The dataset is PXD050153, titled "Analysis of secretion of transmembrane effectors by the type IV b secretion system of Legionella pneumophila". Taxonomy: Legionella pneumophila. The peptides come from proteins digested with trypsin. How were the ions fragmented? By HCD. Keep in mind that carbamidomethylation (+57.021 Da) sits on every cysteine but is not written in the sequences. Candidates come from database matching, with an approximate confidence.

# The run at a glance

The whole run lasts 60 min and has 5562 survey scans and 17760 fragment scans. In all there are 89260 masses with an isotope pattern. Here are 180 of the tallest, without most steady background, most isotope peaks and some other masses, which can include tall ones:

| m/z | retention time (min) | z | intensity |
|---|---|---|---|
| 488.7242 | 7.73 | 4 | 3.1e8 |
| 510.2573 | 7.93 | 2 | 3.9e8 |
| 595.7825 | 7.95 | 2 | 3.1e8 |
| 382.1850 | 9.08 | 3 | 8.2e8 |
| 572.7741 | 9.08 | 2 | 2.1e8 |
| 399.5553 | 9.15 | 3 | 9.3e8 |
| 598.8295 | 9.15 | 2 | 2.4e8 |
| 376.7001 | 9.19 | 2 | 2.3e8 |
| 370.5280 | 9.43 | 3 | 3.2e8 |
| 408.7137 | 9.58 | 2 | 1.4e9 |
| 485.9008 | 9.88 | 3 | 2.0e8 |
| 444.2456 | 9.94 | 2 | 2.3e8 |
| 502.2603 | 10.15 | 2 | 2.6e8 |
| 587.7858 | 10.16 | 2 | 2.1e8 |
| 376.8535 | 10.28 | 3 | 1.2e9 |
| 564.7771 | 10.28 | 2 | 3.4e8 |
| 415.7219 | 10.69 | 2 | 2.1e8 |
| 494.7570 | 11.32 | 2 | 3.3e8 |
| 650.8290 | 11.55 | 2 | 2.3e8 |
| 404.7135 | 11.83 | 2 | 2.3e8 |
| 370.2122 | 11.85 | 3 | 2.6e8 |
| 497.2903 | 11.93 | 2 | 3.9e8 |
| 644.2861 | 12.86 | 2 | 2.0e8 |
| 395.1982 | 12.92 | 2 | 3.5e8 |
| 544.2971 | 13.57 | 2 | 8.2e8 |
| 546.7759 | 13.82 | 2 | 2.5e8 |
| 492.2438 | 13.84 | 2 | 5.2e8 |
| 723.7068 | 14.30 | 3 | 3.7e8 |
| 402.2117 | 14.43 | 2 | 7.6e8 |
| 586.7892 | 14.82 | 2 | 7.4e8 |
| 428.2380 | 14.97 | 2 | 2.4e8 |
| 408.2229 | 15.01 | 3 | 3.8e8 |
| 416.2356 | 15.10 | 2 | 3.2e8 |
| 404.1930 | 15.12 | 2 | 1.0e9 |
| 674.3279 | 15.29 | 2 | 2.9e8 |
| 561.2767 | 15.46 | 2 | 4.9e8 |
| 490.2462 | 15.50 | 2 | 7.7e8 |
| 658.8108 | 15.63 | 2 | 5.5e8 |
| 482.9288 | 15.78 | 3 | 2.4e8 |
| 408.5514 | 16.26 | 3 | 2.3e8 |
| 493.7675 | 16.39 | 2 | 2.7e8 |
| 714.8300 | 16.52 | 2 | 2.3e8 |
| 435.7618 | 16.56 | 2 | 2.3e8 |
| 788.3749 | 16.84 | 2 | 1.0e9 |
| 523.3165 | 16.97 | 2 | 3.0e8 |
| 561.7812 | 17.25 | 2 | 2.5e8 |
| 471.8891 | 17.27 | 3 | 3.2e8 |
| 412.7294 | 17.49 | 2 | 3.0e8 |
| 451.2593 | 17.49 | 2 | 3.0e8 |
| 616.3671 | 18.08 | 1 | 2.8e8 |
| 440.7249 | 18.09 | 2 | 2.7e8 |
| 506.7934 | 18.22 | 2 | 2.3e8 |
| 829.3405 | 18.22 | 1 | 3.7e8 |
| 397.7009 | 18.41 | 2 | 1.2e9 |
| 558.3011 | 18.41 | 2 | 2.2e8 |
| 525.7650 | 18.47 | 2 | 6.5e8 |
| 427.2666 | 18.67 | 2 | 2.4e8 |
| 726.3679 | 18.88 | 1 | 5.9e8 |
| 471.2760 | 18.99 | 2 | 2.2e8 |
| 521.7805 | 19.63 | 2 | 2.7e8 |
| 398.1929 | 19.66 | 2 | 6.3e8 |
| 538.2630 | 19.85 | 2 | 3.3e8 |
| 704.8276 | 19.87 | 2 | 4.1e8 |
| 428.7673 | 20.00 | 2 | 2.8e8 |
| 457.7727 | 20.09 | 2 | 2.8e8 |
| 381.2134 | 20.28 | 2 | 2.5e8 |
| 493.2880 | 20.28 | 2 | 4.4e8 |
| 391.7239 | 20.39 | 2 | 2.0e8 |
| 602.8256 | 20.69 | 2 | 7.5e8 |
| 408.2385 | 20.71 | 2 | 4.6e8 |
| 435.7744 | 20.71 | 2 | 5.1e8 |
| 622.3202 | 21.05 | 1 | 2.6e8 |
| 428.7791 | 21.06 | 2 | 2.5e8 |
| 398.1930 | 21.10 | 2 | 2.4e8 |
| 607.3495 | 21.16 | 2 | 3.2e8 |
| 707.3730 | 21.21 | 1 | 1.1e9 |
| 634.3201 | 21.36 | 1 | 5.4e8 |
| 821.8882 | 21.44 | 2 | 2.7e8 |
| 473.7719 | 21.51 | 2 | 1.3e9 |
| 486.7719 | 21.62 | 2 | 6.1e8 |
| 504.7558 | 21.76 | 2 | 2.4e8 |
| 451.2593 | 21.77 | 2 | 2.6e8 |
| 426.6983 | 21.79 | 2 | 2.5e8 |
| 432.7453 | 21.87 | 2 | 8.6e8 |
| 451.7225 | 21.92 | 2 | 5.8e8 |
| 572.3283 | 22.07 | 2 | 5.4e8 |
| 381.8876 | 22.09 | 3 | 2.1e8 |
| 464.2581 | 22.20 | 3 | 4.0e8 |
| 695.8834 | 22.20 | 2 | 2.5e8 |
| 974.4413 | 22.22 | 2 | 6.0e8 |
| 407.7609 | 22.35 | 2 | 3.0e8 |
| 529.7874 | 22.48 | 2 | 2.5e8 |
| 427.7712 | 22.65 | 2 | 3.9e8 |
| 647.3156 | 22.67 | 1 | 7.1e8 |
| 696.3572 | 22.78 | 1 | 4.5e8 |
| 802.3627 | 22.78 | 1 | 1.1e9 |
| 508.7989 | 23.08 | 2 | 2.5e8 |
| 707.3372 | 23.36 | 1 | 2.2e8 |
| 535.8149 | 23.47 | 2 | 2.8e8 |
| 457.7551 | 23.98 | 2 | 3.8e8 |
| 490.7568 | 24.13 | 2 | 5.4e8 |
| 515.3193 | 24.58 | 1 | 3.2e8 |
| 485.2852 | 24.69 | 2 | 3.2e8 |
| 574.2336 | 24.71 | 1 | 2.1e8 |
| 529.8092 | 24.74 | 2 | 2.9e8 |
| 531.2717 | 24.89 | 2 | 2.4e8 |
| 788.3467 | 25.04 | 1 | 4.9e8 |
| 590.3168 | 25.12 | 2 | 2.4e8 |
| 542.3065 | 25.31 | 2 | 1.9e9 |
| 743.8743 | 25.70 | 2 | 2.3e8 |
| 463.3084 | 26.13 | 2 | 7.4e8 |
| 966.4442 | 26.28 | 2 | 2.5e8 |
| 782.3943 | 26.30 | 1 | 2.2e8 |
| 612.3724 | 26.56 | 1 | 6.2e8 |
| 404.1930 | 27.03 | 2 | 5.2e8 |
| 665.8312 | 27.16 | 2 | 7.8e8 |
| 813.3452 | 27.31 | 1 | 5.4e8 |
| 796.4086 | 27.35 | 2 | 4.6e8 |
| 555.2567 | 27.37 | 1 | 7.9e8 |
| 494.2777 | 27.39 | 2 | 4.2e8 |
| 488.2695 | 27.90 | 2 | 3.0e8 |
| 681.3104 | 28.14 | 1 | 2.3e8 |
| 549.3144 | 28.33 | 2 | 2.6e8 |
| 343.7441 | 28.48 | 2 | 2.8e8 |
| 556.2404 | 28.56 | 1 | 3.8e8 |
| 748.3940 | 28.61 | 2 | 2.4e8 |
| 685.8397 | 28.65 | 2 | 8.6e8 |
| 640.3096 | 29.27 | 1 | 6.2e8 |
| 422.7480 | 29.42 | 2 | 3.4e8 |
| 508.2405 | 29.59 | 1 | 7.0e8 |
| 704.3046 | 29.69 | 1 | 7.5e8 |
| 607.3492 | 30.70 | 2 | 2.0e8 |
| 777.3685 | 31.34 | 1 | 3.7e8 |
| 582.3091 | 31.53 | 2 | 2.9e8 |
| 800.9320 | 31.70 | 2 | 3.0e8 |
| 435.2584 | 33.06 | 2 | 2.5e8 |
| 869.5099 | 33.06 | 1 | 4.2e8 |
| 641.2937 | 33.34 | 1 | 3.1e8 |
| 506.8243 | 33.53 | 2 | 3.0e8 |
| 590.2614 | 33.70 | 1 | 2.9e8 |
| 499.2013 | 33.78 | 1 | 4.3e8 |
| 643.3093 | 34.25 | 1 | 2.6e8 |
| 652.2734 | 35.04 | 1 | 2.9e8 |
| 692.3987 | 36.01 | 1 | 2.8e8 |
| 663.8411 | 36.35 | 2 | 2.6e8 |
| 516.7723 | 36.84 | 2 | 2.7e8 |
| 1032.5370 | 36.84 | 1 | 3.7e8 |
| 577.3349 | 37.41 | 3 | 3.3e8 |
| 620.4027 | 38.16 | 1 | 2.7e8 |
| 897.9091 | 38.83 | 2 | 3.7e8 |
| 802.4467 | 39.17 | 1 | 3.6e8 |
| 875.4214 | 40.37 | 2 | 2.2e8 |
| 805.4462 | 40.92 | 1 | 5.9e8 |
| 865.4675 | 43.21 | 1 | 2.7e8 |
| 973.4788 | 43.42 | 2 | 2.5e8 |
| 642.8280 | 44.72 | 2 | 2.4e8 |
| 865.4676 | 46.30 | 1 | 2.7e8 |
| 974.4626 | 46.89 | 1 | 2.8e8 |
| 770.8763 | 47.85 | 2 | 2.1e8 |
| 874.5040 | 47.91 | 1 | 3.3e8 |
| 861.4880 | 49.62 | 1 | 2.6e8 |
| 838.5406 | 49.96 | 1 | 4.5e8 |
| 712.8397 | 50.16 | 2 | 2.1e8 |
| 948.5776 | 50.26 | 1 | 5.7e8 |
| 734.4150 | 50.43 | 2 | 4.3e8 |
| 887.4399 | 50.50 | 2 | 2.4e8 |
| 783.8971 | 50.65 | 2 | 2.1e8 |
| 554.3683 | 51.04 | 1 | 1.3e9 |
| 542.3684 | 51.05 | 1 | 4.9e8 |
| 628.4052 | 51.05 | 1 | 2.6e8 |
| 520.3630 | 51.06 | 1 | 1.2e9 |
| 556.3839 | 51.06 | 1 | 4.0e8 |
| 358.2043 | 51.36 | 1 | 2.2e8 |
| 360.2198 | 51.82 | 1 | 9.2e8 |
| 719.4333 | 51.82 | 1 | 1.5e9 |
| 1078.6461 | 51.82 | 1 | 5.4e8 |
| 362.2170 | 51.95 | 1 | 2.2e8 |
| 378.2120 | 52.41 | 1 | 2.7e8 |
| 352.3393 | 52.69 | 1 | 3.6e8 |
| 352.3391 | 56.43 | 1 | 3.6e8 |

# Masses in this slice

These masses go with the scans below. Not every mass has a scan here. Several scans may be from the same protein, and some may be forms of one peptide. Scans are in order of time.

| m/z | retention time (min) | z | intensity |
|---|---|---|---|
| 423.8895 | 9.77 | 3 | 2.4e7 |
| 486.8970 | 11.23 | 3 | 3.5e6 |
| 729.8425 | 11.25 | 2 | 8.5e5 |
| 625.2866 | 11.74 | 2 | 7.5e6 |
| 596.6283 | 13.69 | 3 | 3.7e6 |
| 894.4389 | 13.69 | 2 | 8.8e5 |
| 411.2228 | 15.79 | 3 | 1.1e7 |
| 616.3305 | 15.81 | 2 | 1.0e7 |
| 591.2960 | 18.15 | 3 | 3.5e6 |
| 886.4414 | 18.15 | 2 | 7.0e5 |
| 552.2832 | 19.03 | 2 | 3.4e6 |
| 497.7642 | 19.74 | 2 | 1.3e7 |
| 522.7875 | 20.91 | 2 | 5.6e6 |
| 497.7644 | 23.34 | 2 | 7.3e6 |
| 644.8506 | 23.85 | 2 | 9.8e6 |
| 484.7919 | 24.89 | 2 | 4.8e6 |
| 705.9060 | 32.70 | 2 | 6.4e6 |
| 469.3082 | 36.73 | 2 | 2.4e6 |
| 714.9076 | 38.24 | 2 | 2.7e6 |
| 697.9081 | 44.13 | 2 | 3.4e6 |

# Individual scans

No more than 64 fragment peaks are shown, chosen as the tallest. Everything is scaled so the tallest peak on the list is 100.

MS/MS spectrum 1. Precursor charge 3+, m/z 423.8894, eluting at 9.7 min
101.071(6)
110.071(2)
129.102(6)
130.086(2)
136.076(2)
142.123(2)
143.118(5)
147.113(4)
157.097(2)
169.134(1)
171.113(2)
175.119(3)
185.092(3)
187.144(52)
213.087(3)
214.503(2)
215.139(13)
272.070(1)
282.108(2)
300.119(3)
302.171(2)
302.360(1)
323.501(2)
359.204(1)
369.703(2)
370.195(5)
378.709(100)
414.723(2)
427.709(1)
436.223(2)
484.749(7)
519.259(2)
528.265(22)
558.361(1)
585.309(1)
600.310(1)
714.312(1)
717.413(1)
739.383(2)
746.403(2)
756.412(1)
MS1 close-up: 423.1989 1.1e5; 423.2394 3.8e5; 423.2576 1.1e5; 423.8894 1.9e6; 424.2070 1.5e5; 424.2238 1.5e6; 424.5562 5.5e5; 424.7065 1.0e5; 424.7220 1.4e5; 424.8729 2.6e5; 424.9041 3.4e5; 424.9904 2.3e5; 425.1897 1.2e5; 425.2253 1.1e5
Marked peaks: -
Peptide: unknown

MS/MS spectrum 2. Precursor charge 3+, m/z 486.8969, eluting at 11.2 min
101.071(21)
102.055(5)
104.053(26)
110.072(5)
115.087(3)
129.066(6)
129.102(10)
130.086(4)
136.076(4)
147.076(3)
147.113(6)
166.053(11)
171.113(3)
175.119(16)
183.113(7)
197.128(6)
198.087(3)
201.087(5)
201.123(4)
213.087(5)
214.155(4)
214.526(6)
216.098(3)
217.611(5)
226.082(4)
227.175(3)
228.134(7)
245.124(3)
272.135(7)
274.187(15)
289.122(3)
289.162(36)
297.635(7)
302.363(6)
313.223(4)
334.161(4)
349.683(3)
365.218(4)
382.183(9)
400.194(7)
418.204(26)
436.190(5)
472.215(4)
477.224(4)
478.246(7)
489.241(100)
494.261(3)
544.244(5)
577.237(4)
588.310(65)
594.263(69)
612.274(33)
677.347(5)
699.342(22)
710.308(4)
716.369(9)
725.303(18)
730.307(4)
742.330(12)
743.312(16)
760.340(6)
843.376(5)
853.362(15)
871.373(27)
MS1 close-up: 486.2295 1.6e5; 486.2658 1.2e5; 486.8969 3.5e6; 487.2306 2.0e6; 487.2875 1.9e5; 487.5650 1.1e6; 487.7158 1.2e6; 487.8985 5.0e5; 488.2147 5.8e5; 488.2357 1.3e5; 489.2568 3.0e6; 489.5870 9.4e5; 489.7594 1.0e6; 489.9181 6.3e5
Marked peaks: {"y1": 175.119, "y2": 289.162, "y3": 418.204, "y4": 489.241, "y4(2+)": 245.124, "y5": 588.310, "y6": 716.369, "b3": 400.194, "b5": 612.274, "b6": 743.312, "b7": 871.373, "b7(2+)": 436.190, "y2-NH3": 272.135, "y4-NH3": 472.215, "y6-NH3": 699.342, "y6-H2O(2+)": 349.683, "b2-H2O": 226.082, "b3-H2O": 382.183, "b5-H2O": 594.263, "b5-H2O(2+)": 297.635, "b6-H2O": 725.303, "b7-H2O": 853.362, "a1": 102.055, "a2": 216.098, "a7": 843.376, "internal VA": 171.113, "internal AE": 201.087, "internal PD": 213.087, "internal QV": 228.134, "Imm-Q": 101.071, "Imm-M": 104.053}
Peptide: ENRPDMQVAENR
Confidence: 99%
Close rivals: nothing close
Source protein: Outer membrane efflux protein (oprM_1, A0A378K8S4)

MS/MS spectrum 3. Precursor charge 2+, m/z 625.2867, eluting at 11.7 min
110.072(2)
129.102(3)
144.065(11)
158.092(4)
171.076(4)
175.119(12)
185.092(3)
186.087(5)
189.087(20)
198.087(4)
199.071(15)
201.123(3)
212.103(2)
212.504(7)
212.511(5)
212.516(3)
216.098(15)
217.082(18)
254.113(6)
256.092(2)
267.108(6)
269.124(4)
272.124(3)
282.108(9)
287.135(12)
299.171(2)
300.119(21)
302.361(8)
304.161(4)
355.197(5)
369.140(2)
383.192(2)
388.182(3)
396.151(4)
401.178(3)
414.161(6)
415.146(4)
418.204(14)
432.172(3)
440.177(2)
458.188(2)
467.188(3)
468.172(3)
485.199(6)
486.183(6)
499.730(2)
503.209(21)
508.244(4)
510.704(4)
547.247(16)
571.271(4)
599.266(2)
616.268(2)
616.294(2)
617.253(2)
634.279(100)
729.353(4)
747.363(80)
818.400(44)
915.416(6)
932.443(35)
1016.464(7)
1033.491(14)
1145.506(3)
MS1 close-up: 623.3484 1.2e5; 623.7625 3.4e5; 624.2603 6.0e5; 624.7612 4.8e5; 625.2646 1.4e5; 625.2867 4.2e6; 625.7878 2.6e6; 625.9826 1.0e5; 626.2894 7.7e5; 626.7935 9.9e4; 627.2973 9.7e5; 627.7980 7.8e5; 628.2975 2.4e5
Marked peaks: {"y1": 175.119, "y2": 304.161, "y3": 418.204, "y4": 547.247, "y5": 634.279, "y6": 747.363, "y7": 818.400, "y8": 932.443, "y9": 1033.491, "b2": 217.082, "b4": 432.172, "b5": 503.209, "b6": 616.294, "y1-NH3": 158.092, "y2-NH3": 287.135, "y3-NH3": 401.178, "y5-H2O": 616.268, "y5-NH3": 617.253, "y6-H2O": 729.353, "y8-NH3": 915.416, "y9-NH3": 1016.464, "y9-H2O(2+)": 508.244, "b2-H2O": 199.071, "b3-H2O": 300.119, "b4-H2O": 414.161, "b4-NH3": 415.146, "b5-H2O": 485.199, "b5-NH3": 486.183, "b6-NH3": 599.266, "a2": 189.087, "internal NA": 186.087, "internal TN-H2O": 198.087, "internal LS": 201.123, "internal TN": 216.098, "internal NAL": 299.171, "internal TTNA": 388.182}
Peptide: DTTNALSENER
Confidence: 99%
Close rivals: nothing close
Source protein: Outer membrane efflux protein (oprM_1, A0A378K8S4)

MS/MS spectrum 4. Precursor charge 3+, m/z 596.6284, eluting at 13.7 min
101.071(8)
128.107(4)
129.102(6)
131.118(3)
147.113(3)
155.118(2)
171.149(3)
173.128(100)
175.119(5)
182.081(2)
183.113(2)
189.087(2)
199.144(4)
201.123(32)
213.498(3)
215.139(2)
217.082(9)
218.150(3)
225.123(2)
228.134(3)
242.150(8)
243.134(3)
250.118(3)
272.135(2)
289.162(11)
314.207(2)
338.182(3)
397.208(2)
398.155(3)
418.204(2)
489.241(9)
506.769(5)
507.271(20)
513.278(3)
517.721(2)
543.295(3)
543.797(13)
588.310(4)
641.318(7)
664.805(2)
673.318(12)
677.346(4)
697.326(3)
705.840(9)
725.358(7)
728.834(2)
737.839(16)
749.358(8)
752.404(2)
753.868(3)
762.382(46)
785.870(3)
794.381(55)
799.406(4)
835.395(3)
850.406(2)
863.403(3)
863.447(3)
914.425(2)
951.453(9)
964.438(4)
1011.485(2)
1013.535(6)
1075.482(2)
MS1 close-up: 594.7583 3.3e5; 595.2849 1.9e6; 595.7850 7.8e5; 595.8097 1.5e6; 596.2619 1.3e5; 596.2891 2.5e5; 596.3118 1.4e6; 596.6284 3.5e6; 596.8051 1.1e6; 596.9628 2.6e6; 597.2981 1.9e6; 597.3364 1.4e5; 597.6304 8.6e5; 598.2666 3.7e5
Relative to scan 2, this peptide measures about 329.19 Da heavier. Shared peaks include that scan's y1, y2, y3, y4 and y5.
Marked peaks: {"y1": 175.119, "y2": 289.162, "y3": 418.204, "y4": 489.241, "y5": 588.310, "y7": 863.403, "y9": 1075.482, "y11(2+)": 673.318, "y12(2+)": 737.839, "y13(2+)": 794.381, "b2": 201.123, "b3": 314.207, "y2-NH3": 272.135, "y7-CH4SO": 799.406, "y9-CH4SO": 1011.485, "y11-NH3(2+)": 664.805, "y12-CH4SO(2+)": 705.840, "y12-H2O(2+)": 728.834, "y13-CH4SO(2+)": 762.382, "y13-NH3(2+)": 785.870, "y14-NH3(2+)": 835.395, "b2-H2O": 183.113, "b11-H2O(2+)": 641.318, "a2": 173.128, "internal LE-CO": 215.139, "internal LE-H2O": 225.123, "internal QV": 228.134, "internal LE": 243.134, "internal LENR": 513.278, "Imm-Q": 101.071}
Peptide: TVLENRPDM[+15.9949]QVAENR
Confidence: 99%
Close rivals: nothing close
Source protein: Outer membrane efflux protein (oprM_1, A0A378K8S4)

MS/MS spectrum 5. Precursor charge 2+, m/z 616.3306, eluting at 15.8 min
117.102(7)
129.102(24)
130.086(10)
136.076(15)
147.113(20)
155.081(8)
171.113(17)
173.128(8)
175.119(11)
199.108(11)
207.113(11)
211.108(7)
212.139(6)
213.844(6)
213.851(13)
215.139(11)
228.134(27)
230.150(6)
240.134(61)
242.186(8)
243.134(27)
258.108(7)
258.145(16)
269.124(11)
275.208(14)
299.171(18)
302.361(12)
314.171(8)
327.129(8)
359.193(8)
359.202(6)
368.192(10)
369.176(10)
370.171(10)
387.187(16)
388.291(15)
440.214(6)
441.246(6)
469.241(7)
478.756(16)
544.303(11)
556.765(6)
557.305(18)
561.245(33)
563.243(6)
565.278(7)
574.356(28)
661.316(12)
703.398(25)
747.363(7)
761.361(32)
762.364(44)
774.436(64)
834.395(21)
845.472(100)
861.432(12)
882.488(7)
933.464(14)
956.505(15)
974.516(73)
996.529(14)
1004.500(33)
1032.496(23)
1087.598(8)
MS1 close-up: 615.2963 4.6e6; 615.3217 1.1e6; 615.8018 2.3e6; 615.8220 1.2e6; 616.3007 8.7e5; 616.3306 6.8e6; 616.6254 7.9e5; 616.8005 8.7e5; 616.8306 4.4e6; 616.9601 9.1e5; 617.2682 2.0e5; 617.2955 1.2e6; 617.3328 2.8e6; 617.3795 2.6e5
Marked peaks: {"y1": 147.113, "y2": 275.208, "y3": 388.291, "y5": 574.356, "y6": 703.398, "y7": 774.436, "y8": 845.472, "y9": 974.516, "y10": 1087.598, "y10(2+)": 544.303, "b3": 258.145, "b4": 387.187, "y1-H2O": 129.102, "y1-NH3": 130.086, "y9-H2O": 956.505, "y9-H2O(2+)": 478.756, "b3-H2O": 240.134, "b4-H2O": 369.176, "b5-H2O": 440.214, "a3": 230.150, "a4": 359.193, "internal IE-CO": 215.139, "internal LK": 242.186, "internal IE": 243.134, "internal AEG": 258.108, "internal IEA": 314.171}
Peptide: GSIEAAEGELKK
Confidence: 99%
Close rivals: nothing close
Source protein: Outer membrane efflux protein (oprM_1, A0A378K8S4)

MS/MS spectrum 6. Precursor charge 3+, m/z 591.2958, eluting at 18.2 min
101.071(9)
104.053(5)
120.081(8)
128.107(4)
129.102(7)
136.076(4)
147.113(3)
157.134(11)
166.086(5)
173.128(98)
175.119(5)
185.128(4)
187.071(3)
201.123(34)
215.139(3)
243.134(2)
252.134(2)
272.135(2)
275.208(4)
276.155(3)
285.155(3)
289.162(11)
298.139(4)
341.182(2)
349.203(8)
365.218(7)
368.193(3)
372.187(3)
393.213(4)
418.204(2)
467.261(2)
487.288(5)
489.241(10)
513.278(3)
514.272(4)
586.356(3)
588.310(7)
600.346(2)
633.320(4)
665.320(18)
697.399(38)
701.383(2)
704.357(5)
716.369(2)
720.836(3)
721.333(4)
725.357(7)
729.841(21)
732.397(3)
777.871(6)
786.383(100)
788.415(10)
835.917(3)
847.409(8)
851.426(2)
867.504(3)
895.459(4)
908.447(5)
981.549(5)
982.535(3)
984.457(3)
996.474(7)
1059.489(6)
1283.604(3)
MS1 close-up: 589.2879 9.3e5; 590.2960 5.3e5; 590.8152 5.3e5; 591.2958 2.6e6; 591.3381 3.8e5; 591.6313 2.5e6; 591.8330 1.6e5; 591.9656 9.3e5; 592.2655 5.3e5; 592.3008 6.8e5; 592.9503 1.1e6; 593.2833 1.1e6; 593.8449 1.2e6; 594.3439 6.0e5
Compared with scan 4, the neutral mass is about 16.00 Da lighter. The peaks in common include scan 4's b2, y1, y2, y3, y4 and y5. Moved by the same mass, divided by the ion's charge: scan 4's y7 to 847.409, y9 to 1059.489, y11(2+) to 665.320, y12(2+) to 729.841, y13(2+) to 786.383.
Marked peaks: {"y1": 175.119, "y2": 289.162, "y3": 418.204, "y4": 489.241, "y5": 588.310, "y6": 716.369, "y7": 847.409, "y9": 1059.489, "y11(2+)": 665.320, "y12(2+)": 729.841, "y13(2+)": 786.383, "y14(2+)": 835.917, "b2": 201.123, "y2-NH3": 272.135, "y12-H2O(2+)": 720.836, "y12-NH3(2+)": 721.333, "y13-NH3(2+)": 777.871, "b8-NH3": 908.447, "b11-H2O(2+)": 633.320, "a2": 173.128, "internal LE-CO": 215.139, "internal LE": 243.134, "internal LENR": 513.278, "Imm-Q": 101.071, "Imm-M": 104.053}
Peptide: TVLENRPDMQVAENR
Confidence: 99%
Close rivals: nothing close
Source protein: Outer membrane efflux protein (oprM_1, A0A378K8S4)

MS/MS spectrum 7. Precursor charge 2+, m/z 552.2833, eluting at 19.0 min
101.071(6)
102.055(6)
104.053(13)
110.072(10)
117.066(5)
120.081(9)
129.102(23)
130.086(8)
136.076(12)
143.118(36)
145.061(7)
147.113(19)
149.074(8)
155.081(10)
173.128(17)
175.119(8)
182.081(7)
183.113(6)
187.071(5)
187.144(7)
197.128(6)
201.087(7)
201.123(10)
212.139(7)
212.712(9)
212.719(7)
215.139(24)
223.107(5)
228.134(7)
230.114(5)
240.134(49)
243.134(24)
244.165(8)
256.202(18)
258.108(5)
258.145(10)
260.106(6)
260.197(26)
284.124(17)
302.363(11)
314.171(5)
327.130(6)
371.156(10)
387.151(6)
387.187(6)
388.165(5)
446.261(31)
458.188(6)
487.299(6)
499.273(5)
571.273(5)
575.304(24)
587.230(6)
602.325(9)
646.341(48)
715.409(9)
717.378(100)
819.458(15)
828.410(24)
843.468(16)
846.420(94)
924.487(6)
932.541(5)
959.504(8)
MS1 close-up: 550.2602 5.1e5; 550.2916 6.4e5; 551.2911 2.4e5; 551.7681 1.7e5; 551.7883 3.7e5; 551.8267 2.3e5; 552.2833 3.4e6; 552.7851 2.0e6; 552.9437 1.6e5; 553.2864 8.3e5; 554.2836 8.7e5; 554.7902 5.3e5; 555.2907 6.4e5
Against scan 5, this peptide measures about 128.09 Da lighter. The peaks in common include that scan's b3, b4 and y1. Shifted by that mass: that scan's y3 to 260.197 (y2 here), y5 to 446.261 (y4 here), y6 to 575.304 (y5 here), y7 to 646.341 (y6 here), y8 to 717.378 (y7 here).
Marked peaks: {"y1": 147.113, "y2": 260.197, "y4": 446.261, "y5": 575.304, "y6": 646.341, "y7": 717.378, "y8": 846.420, "y9": 959.504, "b2": 145.061, "b3": 258.145, "b4": 387.187, "y1-H2O": 129.102, "y1-NH3": 130.086, "y8-H2O": 828.410, "b3-H2O": 240.134, "a2": 117.066, "internal SI-CO": 173.128, "internal SI-H2O": 183.113, "internal EG": 187.071, "internal EA": 201.087, "internal SI": 201.123, "internal IE-CO": 215.139, "internal IE": 243.134, "internal AEG": 258.108, "internal IEA": 314.171, "internal AEGE": 387.151, "Imm-E": 102.055}
Peptide: GSIEAAEGELK
Confidence: 99%
Close rivals: nothing close
Source protein: Outer membrane efflux protein (oprM_1, A0A378K8S4)

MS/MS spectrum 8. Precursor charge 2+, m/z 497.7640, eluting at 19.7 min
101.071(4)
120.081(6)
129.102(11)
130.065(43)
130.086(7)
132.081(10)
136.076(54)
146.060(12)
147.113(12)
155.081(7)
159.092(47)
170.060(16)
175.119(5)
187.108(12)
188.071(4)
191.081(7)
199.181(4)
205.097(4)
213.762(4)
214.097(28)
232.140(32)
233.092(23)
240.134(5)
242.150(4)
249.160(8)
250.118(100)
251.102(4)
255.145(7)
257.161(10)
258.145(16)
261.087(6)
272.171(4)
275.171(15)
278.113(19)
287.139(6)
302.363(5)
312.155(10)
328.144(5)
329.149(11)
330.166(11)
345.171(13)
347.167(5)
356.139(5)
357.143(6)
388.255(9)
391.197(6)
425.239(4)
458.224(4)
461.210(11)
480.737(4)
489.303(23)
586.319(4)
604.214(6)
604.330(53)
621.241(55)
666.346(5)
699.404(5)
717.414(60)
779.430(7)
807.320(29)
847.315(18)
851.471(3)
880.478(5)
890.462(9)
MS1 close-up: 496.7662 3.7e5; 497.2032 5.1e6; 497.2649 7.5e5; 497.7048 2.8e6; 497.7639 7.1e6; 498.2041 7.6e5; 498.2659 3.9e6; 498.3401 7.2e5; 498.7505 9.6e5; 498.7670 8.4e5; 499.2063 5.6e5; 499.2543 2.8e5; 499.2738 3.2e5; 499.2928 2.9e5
Marked peaks: {"y1": 147.113, "y2": 275.171, "y3": 388.255, "y4": 489.303, "y5": 604.330, "y6": 717.414, "y7": 880.478, "b2": 278.113, "b3": 391.197, "y1-H2O": 129.102, "y1-NH3": 130.086, "y2-H2O": 257.161, "y2-NH3": 258.145, "y5-H2O": 586.319, "y6-H2O": 699.404, "b2-NH3": 261.087, "a2": 250.118, "internal LQ": 242.150, "internal IDT-H2O": 312.155, "internal IDT": 330.166, "internal DTLQ": 458.224, "Imm-Q": 101.071, "Imm-Y": 136.076}
Peptide: NYIDTLQK
Confidence: 99%
Close rivals: nothing close
Source protein: Outer membrane efflux protein (oprM_1, A0A378K8S4)

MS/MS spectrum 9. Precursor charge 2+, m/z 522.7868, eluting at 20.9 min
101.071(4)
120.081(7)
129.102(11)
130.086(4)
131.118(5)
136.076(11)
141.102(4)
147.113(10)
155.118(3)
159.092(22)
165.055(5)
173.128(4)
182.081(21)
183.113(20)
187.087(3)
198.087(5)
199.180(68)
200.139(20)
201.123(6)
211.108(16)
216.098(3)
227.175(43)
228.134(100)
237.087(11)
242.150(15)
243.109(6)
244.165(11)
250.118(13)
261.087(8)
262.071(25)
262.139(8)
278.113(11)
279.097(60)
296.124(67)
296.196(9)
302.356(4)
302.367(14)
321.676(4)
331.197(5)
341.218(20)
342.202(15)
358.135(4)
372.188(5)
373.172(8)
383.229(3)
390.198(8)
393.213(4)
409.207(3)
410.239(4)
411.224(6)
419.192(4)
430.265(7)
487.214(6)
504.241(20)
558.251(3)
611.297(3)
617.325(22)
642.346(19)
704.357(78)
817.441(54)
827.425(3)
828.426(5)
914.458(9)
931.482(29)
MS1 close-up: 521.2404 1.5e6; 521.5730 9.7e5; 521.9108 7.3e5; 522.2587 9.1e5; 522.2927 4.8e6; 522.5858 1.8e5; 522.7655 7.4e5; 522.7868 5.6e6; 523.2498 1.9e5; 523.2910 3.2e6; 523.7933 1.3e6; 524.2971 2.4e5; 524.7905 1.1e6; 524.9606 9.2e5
Marked peaks: {"y1": 147.113, "y2": 262.139, "y3": 390.198, "y4": 504.241, "y5": 617.325, "y6": 704.357, "y7": 817.441, "y8": 931.482, "b2": 228.134, "b3": 341.218, "y1-H2O": 129.102, "y1-NH3": 130.086, "y3-H2O": 372.188, "y3-NH3": 373.172, "y4-NH3": 487.214, "y8-NH3": 914.458, "b2-NH3": 211.108, "b4-H2O": 410.239, "b4-NH3": 411.224, "a2": 200.139, "internal IS-CO": 173.128, "internal IS-H2O": 183.113, "internal IS": 201.123, "internal NQ": 243.109, "internal NQD": 358.135, "Imm-Q": 101.071}
Peptide: INISLNQDK
Confidence: 99%
Close rivals: nothing close
Source protein: Outer membrane efflux protein (oprM_1, A0A378K8S4)

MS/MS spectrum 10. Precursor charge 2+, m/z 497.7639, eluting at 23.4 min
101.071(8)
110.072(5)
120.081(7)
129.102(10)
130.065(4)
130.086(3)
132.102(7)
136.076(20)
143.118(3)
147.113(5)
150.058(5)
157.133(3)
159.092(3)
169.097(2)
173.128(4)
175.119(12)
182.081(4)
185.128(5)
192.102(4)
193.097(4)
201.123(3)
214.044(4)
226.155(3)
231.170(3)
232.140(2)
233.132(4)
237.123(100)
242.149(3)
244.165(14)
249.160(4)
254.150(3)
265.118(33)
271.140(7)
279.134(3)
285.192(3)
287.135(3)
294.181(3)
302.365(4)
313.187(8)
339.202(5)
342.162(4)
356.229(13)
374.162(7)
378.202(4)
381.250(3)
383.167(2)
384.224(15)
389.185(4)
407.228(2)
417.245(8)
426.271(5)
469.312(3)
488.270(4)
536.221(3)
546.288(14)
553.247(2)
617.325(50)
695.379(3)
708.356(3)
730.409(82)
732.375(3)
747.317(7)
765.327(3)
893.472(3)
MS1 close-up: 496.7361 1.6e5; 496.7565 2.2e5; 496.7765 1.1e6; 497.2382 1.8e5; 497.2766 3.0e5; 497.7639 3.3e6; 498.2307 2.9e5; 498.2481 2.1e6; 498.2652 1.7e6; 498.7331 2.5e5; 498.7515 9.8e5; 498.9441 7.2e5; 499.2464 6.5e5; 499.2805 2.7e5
Marked peaks: {"y1": 175.119, "y3": 417.245, "y4": 546.288, "y5": 617.325, "y6": 730.409, "y7": 893.472, "b2": 265.118, "b3": 378.202, "y2-NH3": 287.135, "a2": 237.123, "internal LA-CO": 157.133, "internal LA": 185.128, "Imm-Y": 136.076}
Peptide: TYLAEIER
Confidence: 99%
Close rivals: nothing close
Source protein: Outer membrane efflux protein (oprM_1, A0A378K8S4)

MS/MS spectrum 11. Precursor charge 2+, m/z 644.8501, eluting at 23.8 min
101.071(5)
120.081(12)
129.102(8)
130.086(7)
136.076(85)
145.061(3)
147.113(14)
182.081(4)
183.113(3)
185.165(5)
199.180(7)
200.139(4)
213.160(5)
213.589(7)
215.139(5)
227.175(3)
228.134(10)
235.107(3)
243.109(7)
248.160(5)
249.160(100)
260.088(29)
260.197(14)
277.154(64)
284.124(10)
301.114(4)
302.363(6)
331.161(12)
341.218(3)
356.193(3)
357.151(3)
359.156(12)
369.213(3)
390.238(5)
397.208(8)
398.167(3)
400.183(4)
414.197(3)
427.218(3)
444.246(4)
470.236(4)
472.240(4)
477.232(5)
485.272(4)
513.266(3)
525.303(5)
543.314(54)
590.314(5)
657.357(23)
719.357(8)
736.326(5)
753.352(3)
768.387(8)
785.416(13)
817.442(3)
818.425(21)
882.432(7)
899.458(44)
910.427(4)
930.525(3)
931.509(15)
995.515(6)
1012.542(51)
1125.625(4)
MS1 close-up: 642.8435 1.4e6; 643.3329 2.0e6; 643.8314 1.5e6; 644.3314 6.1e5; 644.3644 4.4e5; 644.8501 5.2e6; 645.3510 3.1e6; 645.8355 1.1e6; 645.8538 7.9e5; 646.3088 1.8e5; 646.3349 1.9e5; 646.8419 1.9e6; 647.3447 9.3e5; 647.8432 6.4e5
Marked peaks: {"y1": 147.113, "y2": 260.197, "y5": 543.314, "y6": 657.357, "y7": 785.416, "y8": 899.458, "y9": 1012.542, "y10": 1125.625, "b2": 277.154, "b3": 390.238, "y1-H2O": 129.102, "y1-NH3": 130.086, "y5-H2O": 525.303, "y7-NH3": 768.387, "y9-NH3": 995.515, "a2": 249.160, "internal LL-CO": 199.180, "internal LN-CO": 200.139, "internal LL": 227.175, "internal LN": 228.134, "internal NQ": 243.109, "internal PGE": 284.124, "internal LLN": 341.218, "internal LNQ": 356.193, "internal NQN": 357.151, "internal PGEI": 397.208, "internal NPGE": 398.167, "internal LNQN": 470.236, "Imm-Q": 101.071, "Imm-Y": 136.076}
Peptide: YLLNQNPGEIK
Confidence: 99%
Close rivals: nothing close
Source protein: Outer membrane efflux protein (oprM_1, A0A378K8S4)
Likely also present: SGDVIVQINDTK, 2+, precursor 644.84. Ions: b2 145.061, y2 248.160, b3 260.088, b4 359.156, b5 472.240, y4 477.232, y5 590.314, y7 817.442, y8 930.525

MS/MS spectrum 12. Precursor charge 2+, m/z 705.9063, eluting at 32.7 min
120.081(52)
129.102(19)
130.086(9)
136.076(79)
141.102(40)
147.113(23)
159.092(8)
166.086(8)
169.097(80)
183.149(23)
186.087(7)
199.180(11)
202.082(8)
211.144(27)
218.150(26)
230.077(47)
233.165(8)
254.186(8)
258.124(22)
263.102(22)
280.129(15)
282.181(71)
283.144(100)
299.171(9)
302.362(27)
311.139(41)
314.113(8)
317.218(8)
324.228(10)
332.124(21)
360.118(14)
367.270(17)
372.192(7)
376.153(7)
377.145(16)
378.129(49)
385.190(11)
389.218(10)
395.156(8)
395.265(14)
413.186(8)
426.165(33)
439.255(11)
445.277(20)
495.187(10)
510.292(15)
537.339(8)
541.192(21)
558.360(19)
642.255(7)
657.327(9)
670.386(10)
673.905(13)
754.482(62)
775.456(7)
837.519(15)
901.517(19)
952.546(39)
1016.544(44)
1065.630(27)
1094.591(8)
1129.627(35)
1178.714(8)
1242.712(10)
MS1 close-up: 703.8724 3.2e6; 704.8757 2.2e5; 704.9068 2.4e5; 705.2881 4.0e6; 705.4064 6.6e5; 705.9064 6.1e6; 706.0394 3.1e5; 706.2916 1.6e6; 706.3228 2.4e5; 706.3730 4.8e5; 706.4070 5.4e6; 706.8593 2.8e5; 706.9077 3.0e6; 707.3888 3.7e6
Marked peaks: {"y1": 147.113, "y2": 218.150, "y3": 317.218, "y5": 445.277, "y6": 558.360, "y8": 754.482, "y9": 901.517, "y10": 1016.544, "y11": 1129.627, "y12": 1242.712, "y13(2+)": 670.386, "b2": 169.097, "b3": 282.181, "b4": 395.265, "b5": 510.292, "b6": 657.327, "b11": 1094.591, "y1-H2O": 129.102, "y1-NH3": 130.086, "y9-CH4SO": 837.519, "y10-CH4SO": 952.546, "y11-CH4SO": 1065.630, "y12-CH4SO": 1178.714, "a2": 141.102, "a3": 254.186, "a4": 367.270, "p-CH4SO(2+)": 673.905, "internal GAVA": 299.171, "internal PII": 324.228, "internal IDM[+15.9949]": 376.153, "internal PIID": 439.255, "internal PVLGAV": 537.339}
Peptide: APIIDM[+15.9949]PVLGAVAK
Confidence: 99%
Close rivals: nothing close
Source protein: Outer membrane efflux protein (oprM_1, A0A378K8S4)

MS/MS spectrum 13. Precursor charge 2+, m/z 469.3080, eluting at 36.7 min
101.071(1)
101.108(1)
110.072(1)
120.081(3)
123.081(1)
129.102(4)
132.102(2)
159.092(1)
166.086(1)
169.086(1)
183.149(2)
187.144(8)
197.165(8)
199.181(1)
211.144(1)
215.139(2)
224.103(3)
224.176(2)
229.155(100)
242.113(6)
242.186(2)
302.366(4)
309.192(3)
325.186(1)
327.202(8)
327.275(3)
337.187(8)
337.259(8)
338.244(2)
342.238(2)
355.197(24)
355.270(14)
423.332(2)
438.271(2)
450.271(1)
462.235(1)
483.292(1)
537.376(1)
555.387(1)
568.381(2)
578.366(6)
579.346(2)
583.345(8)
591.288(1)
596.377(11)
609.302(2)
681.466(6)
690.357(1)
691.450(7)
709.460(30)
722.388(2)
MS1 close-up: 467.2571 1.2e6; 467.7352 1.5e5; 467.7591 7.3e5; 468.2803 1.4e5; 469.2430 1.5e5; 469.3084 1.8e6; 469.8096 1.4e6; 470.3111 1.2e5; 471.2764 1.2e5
Marked peaks: {"y1": 132.102, "y2": 229.155, "y3": 342.238, "y6": 583.345, "b2": 242.186, "b3": 355.270, "b6": 596.377, "b7": 709.460, "y2-H2O": 211.144, "b2-H2O": 224.176, "b3-H2O": 337.259, "b3-NH3": 338.244, "b6-H2O": 578.366, "b6-NH3": 579.346, "b7-H2O": 691.450, "a1": 101.108, "a3": 327.275, "a6": 568.381, "a7": 681.466, "internal PGS-H2O": 224.103, "internal PGS": 242.113, "internal IPGS": 355.197}
Peptide: KLIPGSLPL
Confidence: 99%
Close rivals: nothing close
Source protein: Outer membrane efflux protein (oprM_1, A0A378K8S4)

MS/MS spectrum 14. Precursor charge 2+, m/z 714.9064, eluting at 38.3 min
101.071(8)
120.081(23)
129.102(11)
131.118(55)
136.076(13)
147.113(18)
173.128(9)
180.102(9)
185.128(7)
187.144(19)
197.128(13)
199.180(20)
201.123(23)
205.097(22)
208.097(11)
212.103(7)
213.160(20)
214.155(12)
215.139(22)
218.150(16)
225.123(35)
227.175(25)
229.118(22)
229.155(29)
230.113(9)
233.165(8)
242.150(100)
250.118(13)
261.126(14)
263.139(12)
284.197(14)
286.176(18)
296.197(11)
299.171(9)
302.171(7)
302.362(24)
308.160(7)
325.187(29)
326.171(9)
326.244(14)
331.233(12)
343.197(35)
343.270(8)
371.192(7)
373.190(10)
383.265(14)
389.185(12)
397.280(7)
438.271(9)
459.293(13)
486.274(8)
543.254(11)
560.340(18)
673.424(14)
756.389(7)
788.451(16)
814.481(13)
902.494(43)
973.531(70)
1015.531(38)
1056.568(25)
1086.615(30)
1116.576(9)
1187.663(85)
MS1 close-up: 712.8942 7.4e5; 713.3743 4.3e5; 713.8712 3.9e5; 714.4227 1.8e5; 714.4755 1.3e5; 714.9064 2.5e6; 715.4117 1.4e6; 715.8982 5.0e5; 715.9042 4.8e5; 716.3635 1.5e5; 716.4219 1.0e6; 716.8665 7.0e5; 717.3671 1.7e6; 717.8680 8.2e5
Marked peaks: {"y1": 147.113, "y2": 218.150, "y3": 331.233, "y4": 459.293, "y5": 560.340, "y6": 673.424, "y7": 788.451, "y8": 902.494, "y9": 973.531, "y10": 1086.615, "y11": 1187.663, "b2": 242.150, "b3": 343.197, "b7": 756.389, "y1-H2O": 129.102, "y2-NH3": 201.123, "b2-NH3": 225.123, "b3-H2O": 325.187, "b3-NH3": 326.171, "b4-H2O": 438.271, "a2": 214.155, "internal LA": 185.128, "internal TL-CO": 187.144, "internal TL-H2O": 197.128, "internal QT-H2O": 212.103, "internal TL": 215.139, "internal DL": 229.118, "internal QT": 230.113, "internal TLA": 286.176, "internal LAN": 299.171, "Imm-Q": 101.071}
Peptide: LQTLANDLTQLAK
Confidence: 99%
Close rivals: nothing close
Source protein: Outer membrane efflux protein (oprM_1, A0A378K8S4)

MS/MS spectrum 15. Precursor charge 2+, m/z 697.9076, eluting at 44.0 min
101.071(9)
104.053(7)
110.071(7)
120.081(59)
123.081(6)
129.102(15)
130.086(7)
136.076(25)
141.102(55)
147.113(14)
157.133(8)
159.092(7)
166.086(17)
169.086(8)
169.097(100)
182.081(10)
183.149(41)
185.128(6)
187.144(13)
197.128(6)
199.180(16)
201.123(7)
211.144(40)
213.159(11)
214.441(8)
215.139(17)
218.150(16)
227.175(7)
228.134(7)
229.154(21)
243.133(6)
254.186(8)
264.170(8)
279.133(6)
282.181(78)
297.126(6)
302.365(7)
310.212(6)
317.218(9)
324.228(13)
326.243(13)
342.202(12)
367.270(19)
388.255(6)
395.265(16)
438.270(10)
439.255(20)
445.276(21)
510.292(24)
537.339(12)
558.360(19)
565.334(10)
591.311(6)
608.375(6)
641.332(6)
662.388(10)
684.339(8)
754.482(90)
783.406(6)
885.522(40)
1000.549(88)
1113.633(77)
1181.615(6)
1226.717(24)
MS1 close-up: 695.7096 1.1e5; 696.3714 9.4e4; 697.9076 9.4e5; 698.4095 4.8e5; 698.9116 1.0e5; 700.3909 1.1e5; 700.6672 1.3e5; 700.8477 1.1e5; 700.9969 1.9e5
Compared with scan 12, this peptide measures about 16.00 Da lighter. Shared peaks include that scan's b4, b5, y1, y2, y3, y5, y6 and y8. Moved by the same mass: that scan's b6 to 641.332, y9 to 885.522, y10 to 1000.549, y11 to 1113.633, y12 to 1226.717.
Marked peaks: {"y1": 147.113, "y2": 218.150, "y3": 317.218, "y4": 388.255, "y5": 445.276, "y6": 558.360, "y8": 754.482, "y9": 885.522, "y10": 1000.549, "y11": 1113.633, "y12": 1226.717, "y13(2+)": 662.388, "b2": 169.097, "b3": 282.181, "b4": 395.265, "b5": 510.292, "b6": 641.332, "y1-H2O": 129.102, "y1-NH3": 130.086, "y2-NH3": 201.123, "b3-H2O": 264.170, "a2": 141.102, "a3": 254.186, "a4": 367.270, "internal PI-CO": 183.149, "internal PV": 197.128, "internal II-CO": 199.180, "internal PI": 211.144, "internal VL": 213.159, "internal II": 227.175, "internal GAV": 228.134, "internal PVL": 310.212, "internal PII": 324.228, "internal IID": 342.202, "internal PVLGA": 438.270, "internal PIID": 439.255, "internal PVLGAV": 537.339, "Imm-M": 104.053}
Peptide: APIIDMPVLGAVAK
Confidence: 99%
Close rivals: nothing close
Source protein: Outer membrane efflux protein (oprM_1, A0A378K8S4)

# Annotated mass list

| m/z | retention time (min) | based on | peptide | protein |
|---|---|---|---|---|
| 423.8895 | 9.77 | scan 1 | unlabelled | - |
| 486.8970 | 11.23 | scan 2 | ENRPDMQVAENR | Outer membrane efflux protein (A0A378K8S4) |
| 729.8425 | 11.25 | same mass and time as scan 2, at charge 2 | ENRPDMQVAENR | Outer membrane efflux protein (A0A378K8S4) |
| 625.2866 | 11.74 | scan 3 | DTTNALSENER | Outer membrane efflux protein (A0A378K8S4) |
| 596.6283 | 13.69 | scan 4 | TVLENRPDM[+15.9949]QVAENR | Outer membrane efflux protein (A0A378K8S4) |
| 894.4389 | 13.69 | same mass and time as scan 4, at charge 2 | TVLENRPDM[+15.9949]QVAENR | Outer membrane efflux protein (A0A378K8S4) |
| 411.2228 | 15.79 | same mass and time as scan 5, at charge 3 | GSIEAAEGELKK | Outer membrane efflux protein (A0A378K8S4) |
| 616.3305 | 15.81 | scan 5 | GSIEAAEGELKK | Outer membrane efflux protein (A0A378K8S4) |
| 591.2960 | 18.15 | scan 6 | TVLENRPDMQVAENR | Outer membrane efflux protein (A0A378K8S4) |
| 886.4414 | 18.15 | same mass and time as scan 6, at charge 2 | TVLENRPDMQVAENR | Outer membrane efflux protein (A0A378K8S4) |
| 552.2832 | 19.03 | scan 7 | GSIEAAEGELK | Outer membrane efflux protein (A0A378K8S4) |
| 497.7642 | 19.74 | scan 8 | NYIDTLQK | Outer membrane efflux protein (A0A378K8S4) |
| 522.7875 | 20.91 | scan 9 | INISLNQDK | Outer membrane efflux protein (A0A378K8S4) |
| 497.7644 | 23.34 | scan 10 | TYLAEIER | Outer membrane efflux protein (A0A378K8S4) |
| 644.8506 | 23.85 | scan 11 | YLLNQNPGEIK | Outer membrane efflux protein (A0A378K8S4) |
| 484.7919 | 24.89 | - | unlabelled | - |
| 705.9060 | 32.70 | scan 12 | APIIDM[+15.9949]PVLGAVAK | Outer membrane efflux protein (A0A378K8S4) |
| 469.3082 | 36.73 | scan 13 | KLIPGSLPL | Outer membrane efflux protein (A0A378K8S4) |
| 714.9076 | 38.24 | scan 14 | LQTLANDLTQLAK | Outer membrane efflux protein (A0A378K8S4) |
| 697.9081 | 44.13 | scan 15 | APIIDMPVLGAVAK | Outer membrane efflux protein (A0A378K8S4) |

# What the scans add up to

- Scans 2, 3, 4, 5, 6, 7, 8, 9, 10, 11, 12, 13, 14 and 15: 12 peptides of Outer membrane efflux protein (oprM_1, A0A378K8S4). These scans cover residues 81-92, 168-175, 179-191, 237-247, 259-282, 332-345, 356-363, 367-377 and 423-431 of its 468 residues.